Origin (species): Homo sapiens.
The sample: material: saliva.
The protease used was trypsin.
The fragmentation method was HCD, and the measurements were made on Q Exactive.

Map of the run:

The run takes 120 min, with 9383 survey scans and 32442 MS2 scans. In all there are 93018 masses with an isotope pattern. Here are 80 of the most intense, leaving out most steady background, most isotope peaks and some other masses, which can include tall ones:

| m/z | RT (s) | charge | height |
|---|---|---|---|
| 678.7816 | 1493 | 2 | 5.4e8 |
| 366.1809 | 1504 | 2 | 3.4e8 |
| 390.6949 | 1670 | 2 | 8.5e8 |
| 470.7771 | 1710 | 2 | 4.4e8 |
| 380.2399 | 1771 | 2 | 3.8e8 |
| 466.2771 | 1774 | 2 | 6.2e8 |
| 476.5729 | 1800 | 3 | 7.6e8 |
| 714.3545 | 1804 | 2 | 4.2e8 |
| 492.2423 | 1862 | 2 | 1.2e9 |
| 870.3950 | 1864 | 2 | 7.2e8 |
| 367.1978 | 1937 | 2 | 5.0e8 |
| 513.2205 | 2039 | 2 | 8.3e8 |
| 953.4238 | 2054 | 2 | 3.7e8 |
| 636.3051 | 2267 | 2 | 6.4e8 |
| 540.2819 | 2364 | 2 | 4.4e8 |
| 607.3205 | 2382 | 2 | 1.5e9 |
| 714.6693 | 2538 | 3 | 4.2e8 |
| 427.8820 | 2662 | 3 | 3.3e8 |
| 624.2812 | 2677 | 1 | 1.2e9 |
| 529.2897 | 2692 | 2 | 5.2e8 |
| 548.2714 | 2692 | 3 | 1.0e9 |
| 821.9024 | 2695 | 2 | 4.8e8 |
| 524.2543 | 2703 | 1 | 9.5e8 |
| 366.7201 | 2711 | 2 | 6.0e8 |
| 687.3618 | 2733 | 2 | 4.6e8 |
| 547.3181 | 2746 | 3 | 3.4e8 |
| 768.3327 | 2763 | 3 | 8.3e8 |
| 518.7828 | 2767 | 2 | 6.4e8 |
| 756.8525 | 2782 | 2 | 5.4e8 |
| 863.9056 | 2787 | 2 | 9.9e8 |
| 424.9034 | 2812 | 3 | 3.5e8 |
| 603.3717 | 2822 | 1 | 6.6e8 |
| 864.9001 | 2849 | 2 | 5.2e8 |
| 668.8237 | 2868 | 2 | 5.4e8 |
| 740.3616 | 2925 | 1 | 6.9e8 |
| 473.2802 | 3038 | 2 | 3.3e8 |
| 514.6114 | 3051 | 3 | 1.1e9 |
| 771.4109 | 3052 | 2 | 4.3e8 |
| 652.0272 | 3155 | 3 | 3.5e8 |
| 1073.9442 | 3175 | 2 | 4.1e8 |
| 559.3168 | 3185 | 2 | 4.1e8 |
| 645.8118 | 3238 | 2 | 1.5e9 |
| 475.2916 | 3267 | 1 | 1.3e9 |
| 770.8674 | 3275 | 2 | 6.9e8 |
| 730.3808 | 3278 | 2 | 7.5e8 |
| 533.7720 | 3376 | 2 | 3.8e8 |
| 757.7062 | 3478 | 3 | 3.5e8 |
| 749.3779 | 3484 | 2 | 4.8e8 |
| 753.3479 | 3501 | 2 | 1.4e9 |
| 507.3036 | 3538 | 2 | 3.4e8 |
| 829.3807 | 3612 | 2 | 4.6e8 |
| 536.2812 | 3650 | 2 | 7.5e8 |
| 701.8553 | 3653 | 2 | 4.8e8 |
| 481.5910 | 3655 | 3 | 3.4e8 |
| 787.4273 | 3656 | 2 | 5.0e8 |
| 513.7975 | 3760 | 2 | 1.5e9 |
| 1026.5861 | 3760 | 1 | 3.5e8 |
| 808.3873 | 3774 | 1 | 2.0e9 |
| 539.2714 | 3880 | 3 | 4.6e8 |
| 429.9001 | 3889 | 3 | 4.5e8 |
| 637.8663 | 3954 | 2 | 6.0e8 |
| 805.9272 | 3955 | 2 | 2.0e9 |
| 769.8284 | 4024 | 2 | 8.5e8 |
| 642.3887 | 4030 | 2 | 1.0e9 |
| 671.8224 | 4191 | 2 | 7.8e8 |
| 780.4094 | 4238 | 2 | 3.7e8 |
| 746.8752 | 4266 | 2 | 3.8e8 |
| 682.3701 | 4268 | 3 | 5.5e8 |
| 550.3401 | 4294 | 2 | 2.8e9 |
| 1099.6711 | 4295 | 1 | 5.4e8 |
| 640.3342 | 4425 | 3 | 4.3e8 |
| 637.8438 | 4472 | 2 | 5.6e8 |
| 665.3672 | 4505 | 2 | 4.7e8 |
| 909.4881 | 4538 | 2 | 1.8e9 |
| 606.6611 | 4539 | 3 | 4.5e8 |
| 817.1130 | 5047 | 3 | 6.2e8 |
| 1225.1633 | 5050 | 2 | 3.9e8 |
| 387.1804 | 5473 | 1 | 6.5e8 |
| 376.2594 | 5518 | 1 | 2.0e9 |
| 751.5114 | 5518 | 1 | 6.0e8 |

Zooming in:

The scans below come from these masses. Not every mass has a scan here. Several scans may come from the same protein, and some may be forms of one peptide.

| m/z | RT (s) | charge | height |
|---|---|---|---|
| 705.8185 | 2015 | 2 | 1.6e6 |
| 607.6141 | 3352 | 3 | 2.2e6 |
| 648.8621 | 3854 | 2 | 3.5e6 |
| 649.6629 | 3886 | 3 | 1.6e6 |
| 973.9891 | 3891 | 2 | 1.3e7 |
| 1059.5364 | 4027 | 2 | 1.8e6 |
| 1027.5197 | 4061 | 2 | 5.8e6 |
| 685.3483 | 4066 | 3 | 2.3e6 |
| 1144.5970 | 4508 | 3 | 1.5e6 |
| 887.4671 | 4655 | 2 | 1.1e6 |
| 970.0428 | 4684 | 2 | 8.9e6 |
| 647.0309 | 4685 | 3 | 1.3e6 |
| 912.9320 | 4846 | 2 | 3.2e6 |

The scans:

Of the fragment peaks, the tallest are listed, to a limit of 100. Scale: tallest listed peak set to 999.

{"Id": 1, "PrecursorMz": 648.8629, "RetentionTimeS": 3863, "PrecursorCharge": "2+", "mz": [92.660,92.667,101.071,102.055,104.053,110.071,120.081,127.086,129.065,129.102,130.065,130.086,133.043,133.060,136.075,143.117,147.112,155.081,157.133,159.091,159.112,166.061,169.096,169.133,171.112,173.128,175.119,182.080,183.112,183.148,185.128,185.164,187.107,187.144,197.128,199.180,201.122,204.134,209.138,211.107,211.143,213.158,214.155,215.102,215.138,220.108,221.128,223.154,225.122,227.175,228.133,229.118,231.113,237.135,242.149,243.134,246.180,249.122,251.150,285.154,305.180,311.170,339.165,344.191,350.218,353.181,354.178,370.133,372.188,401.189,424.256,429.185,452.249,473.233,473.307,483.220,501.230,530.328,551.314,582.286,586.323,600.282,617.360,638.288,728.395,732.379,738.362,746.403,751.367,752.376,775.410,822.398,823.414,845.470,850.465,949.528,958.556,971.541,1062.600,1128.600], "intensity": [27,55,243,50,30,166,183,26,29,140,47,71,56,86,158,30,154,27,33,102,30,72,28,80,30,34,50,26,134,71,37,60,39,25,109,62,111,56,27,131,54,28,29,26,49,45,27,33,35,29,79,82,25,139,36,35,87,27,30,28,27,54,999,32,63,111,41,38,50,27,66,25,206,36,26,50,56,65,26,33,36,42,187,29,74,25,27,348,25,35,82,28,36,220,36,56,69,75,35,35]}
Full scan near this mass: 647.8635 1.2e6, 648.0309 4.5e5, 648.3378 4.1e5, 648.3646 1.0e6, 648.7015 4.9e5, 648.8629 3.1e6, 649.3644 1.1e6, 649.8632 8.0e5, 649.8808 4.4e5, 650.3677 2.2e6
Potential peptides: none found

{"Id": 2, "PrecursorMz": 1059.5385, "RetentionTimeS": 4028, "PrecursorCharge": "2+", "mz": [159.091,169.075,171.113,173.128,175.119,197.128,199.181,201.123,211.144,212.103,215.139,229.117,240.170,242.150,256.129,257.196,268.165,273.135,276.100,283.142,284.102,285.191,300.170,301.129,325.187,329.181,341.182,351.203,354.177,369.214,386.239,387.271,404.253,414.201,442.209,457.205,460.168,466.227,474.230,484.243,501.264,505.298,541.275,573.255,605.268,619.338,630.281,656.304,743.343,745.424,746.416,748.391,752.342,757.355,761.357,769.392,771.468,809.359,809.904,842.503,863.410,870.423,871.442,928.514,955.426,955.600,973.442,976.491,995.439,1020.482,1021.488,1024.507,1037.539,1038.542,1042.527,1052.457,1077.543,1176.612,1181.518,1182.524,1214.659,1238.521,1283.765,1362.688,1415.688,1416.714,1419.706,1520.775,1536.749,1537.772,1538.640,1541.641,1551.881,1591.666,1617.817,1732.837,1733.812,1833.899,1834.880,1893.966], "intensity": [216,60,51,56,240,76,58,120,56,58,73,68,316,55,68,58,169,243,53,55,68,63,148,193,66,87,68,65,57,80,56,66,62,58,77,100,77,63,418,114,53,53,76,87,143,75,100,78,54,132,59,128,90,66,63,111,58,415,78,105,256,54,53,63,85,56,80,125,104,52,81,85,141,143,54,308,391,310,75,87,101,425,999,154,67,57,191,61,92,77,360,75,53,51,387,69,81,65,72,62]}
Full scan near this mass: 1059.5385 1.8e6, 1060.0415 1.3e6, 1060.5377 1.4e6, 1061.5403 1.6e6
Potential peptides:
  K(carb)LTDPTGWVTIDENTGSIK - leaning
  (carb)-KLTDPTGWVTIDENTGSIK - doubtful
These differ only in where the modification sits.
Source protein: Desmocollin-2 (DSC2, Q02487)
Ion assignments, taking the likeliest candidate: 404.253 y4, 505.298 y5, 619.338 y6, 748.391 y7, 863.410 y8, 976.491 y9, 1077.543 y10, 1176.612 y11, 1362.688 y12, 1419.706 y13, 1520.775 y14, 1617.817 y15, 1732.837 y16, 1833.899 y17, 285.191 b2, 386.239 b3, 501.264 b4, 268.165 b2-NH3, 369.214 b3-NH3, 484.243 b4-NH3, 1024.507 b9-NH3, 257.196 a2, 256.129 internal PTG, 442.209 internal PTGW, 460.168 internal DENT, 541.275 internal PTGWV, 159.091 immonium W

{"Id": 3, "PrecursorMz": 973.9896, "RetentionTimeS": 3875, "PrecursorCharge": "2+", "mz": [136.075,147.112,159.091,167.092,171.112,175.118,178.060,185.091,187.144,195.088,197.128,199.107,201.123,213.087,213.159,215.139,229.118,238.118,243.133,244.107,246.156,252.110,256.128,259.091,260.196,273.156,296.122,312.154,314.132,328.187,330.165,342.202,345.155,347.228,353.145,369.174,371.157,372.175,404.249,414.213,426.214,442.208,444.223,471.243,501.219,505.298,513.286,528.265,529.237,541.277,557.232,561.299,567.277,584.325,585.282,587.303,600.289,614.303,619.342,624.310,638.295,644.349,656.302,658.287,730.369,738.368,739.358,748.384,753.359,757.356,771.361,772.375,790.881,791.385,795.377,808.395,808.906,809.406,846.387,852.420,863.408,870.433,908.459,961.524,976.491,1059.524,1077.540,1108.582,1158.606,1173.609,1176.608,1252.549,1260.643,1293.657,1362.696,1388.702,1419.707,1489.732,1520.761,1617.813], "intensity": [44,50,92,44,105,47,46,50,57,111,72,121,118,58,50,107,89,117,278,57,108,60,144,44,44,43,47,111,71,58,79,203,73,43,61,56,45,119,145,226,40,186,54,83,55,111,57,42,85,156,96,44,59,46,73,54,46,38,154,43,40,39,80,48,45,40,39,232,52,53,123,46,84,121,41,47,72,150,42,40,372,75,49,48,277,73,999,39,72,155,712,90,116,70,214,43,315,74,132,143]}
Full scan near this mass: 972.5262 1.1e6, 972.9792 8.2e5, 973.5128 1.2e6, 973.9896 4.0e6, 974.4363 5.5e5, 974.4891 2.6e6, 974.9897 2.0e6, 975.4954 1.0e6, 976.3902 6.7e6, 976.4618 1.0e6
Potential peptides:
  LTDPTGWVTIDENTGSIK - confident
Source protein: Desmocollin-2 (DSC2, Q02487)
Ion assignments: 147.112 y1, 260.196 y2, 347.228 y3, 404.249 y4, 505.298 y5, 619.342 y6, 748.384 y7, 863.408 y8, 976.491 y9, 1077.540 y10, 1176.608 y11, 1362.696 y12, 1419.707 y13, 1520.761 y14, 1617.813 y15, 809.406 y15^2, 215.139 b2, 330.165 b3, 528.265 b5, 585.282 b6, 771.361 b7, 870.433 b8, 730.369 y7-H2O, 846.387 y8-NH3, 1059.524 y10-H2O, 1158.606 y11-H2O, 197.128 b2-H2O, 312.154 b3-H2O, 567.277 b6-H2O, 753.359 b7-H2O, 852.420 b8-H2O, 187.144 a2, 171.112 internal PT-CO, 185.091 internal DP-CO, 199.107 internal PT, 201.123 internal VT, 213.087 internal DP, 229.118 internal ID, 238.118 internal PTG-H2O, 244.107 internal GW, 256.128 internal PTG, 296.122 internal TDP-H2O, 314.132 internal TDP, 345.155 internal TGW, 371.157 internal DPTG, 442.208 internal PTGW, 444.223 internal TGWV, 541.277 internal PTGWV, 159.091 immonium W

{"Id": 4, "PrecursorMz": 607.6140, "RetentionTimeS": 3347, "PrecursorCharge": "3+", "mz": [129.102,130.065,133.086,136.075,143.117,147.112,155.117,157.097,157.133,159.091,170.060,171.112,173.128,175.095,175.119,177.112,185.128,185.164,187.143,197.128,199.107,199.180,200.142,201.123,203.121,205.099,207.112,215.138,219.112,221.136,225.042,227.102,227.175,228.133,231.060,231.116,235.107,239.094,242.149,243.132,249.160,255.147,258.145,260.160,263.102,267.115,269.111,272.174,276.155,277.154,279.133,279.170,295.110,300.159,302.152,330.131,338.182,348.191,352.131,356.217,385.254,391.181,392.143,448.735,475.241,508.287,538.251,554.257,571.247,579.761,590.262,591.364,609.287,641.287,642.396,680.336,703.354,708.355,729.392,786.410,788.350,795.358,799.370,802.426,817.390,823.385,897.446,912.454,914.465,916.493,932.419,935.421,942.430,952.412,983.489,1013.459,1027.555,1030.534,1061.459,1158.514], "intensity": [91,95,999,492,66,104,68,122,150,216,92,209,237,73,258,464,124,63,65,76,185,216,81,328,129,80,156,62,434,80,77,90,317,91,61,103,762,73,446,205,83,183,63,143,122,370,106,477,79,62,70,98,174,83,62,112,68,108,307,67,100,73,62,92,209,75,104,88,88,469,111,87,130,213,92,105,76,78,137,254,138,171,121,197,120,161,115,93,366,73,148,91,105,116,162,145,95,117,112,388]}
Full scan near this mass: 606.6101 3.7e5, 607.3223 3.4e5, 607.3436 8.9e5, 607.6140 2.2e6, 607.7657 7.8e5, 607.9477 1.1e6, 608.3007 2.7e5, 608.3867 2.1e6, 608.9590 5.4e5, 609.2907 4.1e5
Potential peptides:
  YMGLPTPEDNLDHYR - confident
Source protein: Dipeptidyl peptidase 4 (DPP4, P27487)
Ion assignments: 175.119 y1, 338.182 y2, 475.241 y3, 590.262 y4, 703.354 y5, 817.390 y6, 932.419 y7, 1061.459 y8, 1158.514 y9, 579.761 y9^2, 295.110 b2, 352.131 b3, 571.247 y9-NH3^2, 267.115 a2, 302.152 internal MGL, 136.075 immonium Y

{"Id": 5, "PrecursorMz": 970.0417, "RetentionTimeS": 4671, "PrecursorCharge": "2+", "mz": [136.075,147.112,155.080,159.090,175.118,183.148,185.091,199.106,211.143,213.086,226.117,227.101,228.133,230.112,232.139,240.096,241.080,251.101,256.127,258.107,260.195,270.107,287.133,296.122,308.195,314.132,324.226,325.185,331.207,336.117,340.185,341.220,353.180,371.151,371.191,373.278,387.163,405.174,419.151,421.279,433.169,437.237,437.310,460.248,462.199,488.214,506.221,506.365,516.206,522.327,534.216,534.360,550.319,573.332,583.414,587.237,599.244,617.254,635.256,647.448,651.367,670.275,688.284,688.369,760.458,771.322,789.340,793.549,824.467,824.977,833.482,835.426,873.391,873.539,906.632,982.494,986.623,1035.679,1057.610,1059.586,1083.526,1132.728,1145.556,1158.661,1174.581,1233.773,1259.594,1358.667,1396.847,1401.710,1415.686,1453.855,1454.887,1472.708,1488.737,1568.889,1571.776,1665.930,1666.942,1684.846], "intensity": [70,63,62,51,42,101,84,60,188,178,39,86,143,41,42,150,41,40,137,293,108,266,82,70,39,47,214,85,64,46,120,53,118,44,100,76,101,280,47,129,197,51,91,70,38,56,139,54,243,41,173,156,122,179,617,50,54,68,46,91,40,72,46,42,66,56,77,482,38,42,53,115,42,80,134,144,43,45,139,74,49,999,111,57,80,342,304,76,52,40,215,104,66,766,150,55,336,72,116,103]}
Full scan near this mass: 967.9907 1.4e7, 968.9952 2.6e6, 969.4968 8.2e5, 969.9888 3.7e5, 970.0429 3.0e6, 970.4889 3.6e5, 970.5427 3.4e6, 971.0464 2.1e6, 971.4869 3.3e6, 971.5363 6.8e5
Potential peptides:
  ATTPDGYTPELPLPLIIK - confident
Source protein: Desmocollin-2 (DSC2, Q02487)
Ion assignments: 147.112 y1, 260.195 y2, 373.278 y3, 583.414 y5, 793.549 y7, 906.632 y8, 1035.679 y9, 1132.728 y10, 1233.773 y11, 1396.847 y12, 1453.855 y13, 1568.889 y14, 1665.930 y15, 371.191 b4, 824.467 y15-H2O^2, 155.080 b2-H2O, 256.127 b3-H2O, 353.180 b4-H2O, 688.284 b7-H2O, 789.340 b8-H2O, 270.107 internal PDG, 296.122 internal TPD-H2O, 308.195 internal PLP, 314.132 internal TPD, 324.226 internal LPL, 336.117 internal DGY, 340.185 internal PEL, 371.151 internal TPDG, 421.279 internal LPLP, 433.169 internal PDGY, 437.237 internal PELP, 437.310 internal LPLI, 534.216 internal PDGYT, 534.360 internal PLPLI, 550.319 internal PELPL, 647.448 internal PLPLII, 136.075 immonium Y, 1666.942 y15 13C

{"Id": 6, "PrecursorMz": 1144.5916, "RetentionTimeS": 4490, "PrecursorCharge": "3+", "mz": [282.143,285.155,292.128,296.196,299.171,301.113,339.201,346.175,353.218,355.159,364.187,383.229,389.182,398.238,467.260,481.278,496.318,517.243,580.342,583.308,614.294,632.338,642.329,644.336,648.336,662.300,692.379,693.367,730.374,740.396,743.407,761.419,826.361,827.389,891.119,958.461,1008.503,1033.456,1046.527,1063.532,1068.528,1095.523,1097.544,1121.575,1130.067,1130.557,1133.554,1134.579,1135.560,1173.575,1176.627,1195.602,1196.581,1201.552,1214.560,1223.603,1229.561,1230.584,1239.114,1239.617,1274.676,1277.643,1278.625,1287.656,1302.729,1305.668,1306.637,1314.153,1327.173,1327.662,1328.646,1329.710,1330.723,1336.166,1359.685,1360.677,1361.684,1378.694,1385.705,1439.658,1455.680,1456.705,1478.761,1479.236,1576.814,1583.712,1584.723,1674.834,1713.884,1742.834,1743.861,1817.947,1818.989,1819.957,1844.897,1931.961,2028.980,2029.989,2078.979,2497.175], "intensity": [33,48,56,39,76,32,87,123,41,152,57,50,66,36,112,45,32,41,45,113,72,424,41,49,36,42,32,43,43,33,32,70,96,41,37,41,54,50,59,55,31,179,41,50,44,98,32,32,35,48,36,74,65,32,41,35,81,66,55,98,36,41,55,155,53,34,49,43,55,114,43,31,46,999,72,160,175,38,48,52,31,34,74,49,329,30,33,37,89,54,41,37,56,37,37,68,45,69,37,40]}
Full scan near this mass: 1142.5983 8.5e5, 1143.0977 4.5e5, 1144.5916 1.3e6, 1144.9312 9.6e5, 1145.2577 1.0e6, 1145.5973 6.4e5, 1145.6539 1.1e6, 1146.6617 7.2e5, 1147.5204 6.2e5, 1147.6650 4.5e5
Potential peptides:
  YSIIGQVPPSPTLFSMHPTTGVITTTSSQLDR - fairly confident
Source protein: Desmocollin-2 (DSC2, Q02487)
Ion assignments: 1008.503 y9, 1121.575 y10, 1378.694 y13, 740.396 y14^2, 1576.814 y15, 1713.884 y16, 1844.897 y17, 1931.961 y18, 2078.979 y19, 1195.602 y22^2, 1239.114 y23^2, 1287.656 y24^2, 1336.166 y25^2, 1385.705 y26^2, 364.187 b3, 761.419 b7, 1361.684 y13-NH3, 1230.584 y23-NH3^2, 1278.625 y24-H2O^2, 1327.173 y25-H2O^2, 1327.662 y25-NH3^2, 346.175 b3-H2O, 644.336 b6-H2O, 743.407 b7-H2O, 1097.544 b21-H2O^2, 282.143 internal PPS, 285.155 internal GQV, 299.171 internal IGQ, 398.238 internal IGQV, 1239.617 y23^2 13C

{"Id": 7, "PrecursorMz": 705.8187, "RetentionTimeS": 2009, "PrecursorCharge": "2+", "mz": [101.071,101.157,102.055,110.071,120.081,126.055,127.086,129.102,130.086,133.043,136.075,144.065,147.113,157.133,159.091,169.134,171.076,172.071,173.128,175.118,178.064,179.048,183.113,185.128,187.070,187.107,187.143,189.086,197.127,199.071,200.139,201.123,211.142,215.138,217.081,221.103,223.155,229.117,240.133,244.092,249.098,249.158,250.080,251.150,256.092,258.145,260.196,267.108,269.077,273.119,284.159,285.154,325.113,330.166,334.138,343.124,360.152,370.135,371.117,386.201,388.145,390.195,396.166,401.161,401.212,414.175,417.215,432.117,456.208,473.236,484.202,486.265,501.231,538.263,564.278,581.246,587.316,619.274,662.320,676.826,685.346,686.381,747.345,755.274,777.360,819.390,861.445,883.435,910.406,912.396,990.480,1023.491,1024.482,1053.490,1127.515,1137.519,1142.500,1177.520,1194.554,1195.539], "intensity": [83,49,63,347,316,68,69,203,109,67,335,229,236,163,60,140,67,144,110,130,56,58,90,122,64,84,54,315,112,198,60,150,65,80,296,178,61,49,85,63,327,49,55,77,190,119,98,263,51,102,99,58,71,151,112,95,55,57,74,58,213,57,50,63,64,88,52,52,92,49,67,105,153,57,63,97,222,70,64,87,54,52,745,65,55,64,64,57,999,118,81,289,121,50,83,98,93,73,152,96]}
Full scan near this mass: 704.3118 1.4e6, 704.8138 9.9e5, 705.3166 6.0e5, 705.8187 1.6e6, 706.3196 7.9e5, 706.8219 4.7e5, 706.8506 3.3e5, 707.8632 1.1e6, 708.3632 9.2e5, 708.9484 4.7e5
Potential peptides:
  DTGNLYC(cam)TRPVD - confident
Source protein: Desmocollin-2 (DSC2, Q02487)
Ion assignments: 330.166 y3, 486.265 y4, 587.316 y5, 747.345 y6, 910.406 y7, 1023.491 y8, 1194.554 y10, 217.081 b2, 388.145 b4, 501.231 b5, 1177.520 y10-NH3, 199.071 b2-H2O, 256.092 b3-H2O, 370.135 b4-H2O, 371.117 b4-NH3, 484.202 b5-NH3, 581.246 b10-NH3^2, 189.086 a2, 360.152 a4, 473.236 a5, 273.119 internal TGN, 285.154 internal GNL, 386.201 internal TGNL, 133.043 immonium C(cam), 136.075 immonium Y

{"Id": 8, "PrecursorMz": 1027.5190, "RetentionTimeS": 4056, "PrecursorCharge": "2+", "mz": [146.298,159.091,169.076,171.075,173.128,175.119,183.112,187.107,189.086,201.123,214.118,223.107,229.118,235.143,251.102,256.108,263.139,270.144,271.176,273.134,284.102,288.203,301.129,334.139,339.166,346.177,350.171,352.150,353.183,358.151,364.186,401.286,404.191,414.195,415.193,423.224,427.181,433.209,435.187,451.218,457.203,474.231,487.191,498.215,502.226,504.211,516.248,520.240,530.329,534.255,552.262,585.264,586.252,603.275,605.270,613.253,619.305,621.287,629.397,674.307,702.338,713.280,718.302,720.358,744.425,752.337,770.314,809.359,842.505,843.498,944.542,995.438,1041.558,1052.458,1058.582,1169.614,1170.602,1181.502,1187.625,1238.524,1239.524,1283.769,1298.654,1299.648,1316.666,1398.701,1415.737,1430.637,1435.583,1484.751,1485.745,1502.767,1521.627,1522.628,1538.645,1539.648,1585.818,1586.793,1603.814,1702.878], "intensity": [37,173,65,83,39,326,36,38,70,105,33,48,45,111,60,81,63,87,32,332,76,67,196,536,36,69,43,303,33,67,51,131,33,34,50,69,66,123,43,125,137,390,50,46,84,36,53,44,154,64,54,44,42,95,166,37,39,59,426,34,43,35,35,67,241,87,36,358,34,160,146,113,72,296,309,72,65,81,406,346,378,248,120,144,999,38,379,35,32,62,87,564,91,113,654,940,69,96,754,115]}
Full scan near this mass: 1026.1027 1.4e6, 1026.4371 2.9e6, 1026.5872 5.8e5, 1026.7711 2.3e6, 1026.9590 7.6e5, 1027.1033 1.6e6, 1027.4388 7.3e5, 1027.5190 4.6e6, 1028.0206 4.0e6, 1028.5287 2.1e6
Potential peptides:
  TSYVTSVEENTVDVEILR - confident
Source protein: Desmocollin-2 (DSC2, Q02487)
Ion assignments: 175.119 y1, 288.203 y2, 401.286 y3, 530.329 y4, 629.397 y5, 744.425 y6, 843.498 y7, 944.542 y8, 1058.582 y9, 1187.625 y10, 1316.666 y11, 1415.737 y12, 1502.767 y13, 1603.814 y14, 1702.878 y15, 189.086 b2, 352.150 b3, 451.218 b4, 552.262 b5, 271.176 y2-NH3, 1041.558 y9-NH3, 1169.614 y10-H2O, 1170.602 y10-NH3, 1298.654 y11-H2O, 1299.648 y11-NH3, 1398.701 y12-NH3, 1484.751 y13-H2O, 1485.745 y13-NH3, 1585.818 y14-H2O, 1586.793 y14-NH3, 171.075 b2-H2O, 334.139 b3-H2O, 433.209 b4-H2O, 534.255 b5-H2O, 621.287 b6-H2O, 720.358 b7-H2O, 423.224 a4, 173.128 internal VT-CO, 183.112 internal VT-H2O, 187.107 internal SV, 201.123 internal VT, 223.107 internal SY-CO, 229.118 internal VE, 235.143 internal YV-CO, 251.102 internal SY, 263.139 internal YV, 346.177 internal YVT-H2O, 350.171 internal SYV, 364.186 internal YVT

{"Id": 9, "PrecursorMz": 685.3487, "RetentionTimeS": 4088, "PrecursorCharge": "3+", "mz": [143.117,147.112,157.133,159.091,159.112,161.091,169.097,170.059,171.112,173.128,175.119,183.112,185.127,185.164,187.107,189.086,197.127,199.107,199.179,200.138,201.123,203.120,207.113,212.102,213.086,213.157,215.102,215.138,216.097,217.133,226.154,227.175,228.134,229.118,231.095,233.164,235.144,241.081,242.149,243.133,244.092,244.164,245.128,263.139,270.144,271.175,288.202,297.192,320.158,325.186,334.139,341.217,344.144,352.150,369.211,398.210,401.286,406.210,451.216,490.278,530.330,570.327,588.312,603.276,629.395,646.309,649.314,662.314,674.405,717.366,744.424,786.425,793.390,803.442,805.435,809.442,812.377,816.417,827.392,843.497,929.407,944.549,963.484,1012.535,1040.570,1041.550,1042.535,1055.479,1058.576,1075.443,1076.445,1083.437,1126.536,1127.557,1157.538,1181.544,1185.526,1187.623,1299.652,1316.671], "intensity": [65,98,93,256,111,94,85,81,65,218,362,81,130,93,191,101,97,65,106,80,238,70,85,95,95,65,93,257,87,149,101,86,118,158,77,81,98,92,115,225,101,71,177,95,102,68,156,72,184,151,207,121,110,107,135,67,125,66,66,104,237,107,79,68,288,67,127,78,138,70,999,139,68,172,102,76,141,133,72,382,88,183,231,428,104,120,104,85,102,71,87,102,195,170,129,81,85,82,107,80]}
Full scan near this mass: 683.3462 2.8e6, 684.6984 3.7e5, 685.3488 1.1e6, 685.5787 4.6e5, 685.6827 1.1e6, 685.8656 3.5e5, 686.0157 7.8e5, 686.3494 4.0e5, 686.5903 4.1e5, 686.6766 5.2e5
Same neutral mass as scan 8, in a different charge state. Recurring here: that scan's y4, y5, y6, y7, y8, y9, y10 and y11.
Potential peptides:
  TSYVTSVEENTVDVEILR - confident
Source protein: Desmocollin-2 (DSC2, Q02487)
Ion assignments: 175.119 y1, 288.202 y2, 401.286 y3, 530.330 y4, 629.395 y5, 744.424 y6, 843.497 y7, 944.549 y8, 1058.576 y9, 1187.623 y10, 1316.671 y11, 189.086 b2, 352.150 b3, 451.216 b4, 271.175 y2-NH3, 1040.570 y9-H2O, 1041.550 y9-NH3, 1299.652 y11-NH3, 334.139 b3-H2O, 161.091 a2, 344.144 internal DVE

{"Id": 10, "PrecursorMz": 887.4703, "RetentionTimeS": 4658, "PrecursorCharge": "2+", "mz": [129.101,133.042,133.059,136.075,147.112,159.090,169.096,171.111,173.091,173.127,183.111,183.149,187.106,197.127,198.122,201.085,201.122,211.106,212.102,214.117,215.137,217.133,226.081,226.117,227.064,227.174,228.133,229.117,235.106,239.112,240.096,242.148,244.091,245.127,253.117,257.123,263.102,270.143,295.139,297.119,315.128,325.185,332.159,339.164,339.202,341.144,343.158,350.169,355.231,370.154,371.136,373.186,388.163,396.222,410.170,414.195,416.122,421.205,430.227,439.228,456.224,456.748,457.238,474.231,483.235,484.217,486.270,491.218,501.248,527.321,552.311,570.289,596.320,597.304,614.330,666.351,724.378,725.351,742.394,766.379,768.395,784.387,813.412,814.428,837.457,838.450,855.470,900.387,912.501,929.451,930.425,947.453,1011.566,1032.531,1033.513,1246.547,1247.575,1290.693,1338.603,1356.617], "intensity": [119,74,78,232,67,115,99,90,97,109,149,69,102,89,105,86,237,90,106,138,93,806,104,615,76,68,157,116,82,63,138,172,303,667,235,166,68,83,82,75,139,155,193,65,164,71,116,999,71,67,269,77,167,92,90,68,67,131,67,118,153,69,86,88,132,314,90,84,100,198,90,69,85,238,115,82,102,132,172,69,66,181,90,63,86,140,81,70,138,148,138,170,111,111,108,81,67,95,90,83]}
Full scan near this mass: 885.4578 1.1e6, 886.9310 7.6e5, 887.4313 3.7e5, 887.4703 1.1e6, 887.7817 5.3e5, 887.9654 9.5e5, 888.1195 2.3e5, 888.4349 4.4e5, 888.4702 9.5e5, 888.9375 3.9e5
Potential peptides:
  QQMILQIGVVNEAPFS - fairly confident
Source protein: Desmocollin-2 (DSC2, Q02487)
Ion assignments: 253.117 y2, 350.169 y3, 421.205 y4, 1032.531 y10, 257.123 b2, 388.163 b3, 501.248 b4, 614.330 b5, 742.394 b6, 855.470 b7, 912.501 b8, 1011.566 b9, 235.106 y2-H2O, 332.159 y3-H2O, 239.112 b2-H2O, 240.096 b2-NH3, 370.154 b3-H2O, 371.136 b3-NH3, 483.235 b4-H2O, 484.217 b4-NH3, 596.320 b5-H2O, 597.304 b5-NH3, 724.378 b6-H2O, 837.457 b7-H2O, 838.450 b7-NH3, 297.119 internal NEA-H2O, 315.128 internal NEA, 343.158 internal VNE, 355.231 internal ILQ, 373.186 internal QMI, 414.195 internal VNEA, 486.270 internal QMIL

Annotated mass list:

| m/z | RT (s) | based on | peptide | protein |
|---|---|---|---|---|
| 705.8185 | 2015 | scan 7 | DTGNLYC(cam)TRPVD | DSC2 |
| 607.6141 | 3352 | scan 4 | YMGLPTPEDNLDHYR | DPP4 |
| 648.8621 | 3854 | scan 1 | no label | - |
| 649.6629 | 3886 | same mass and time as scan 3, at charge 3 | LTDPTGWVTIDENTGSIK | DSC2 |
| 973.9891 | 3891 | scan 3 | LTDPTGWVTIDENTGSIK | DSC2 |
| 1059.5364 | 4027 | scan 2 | K(carb)LTDPTGWVTIDENTGSIK (site uncertain) | DSC2 |
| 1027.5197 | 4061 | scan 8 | TSYVTSVEENTVDVEILR | DSC2 |
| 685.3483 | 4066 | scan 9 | TSYVTSVEENTVDVEILR | DSC2 |
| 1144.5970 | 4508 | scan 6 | YSIIGQVPPSPTLFSMHPTTGVITTTSSQLDR | DSC2 |
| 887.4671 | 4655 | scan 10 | QQMILQIGVVNEAPFS | DSC2 |
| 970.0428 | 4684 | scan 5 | ATTPDGYTPELPLPLIIK | DSC2 |
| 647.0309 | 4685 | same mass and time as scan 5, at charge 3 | ATTPDGYTPELPLPLIIK | DSC2 |
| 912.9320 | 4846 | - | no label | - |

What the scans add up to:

- Scans 2, 3, 5, 6, 7, 8, 9 and 10: 7 peptides of Desmocollin-2 (DSC2, Q02487). These scans cover residues 191-202, 215-232, 282-313, 358-375, 429-444 and 510-528 of its 901 residues.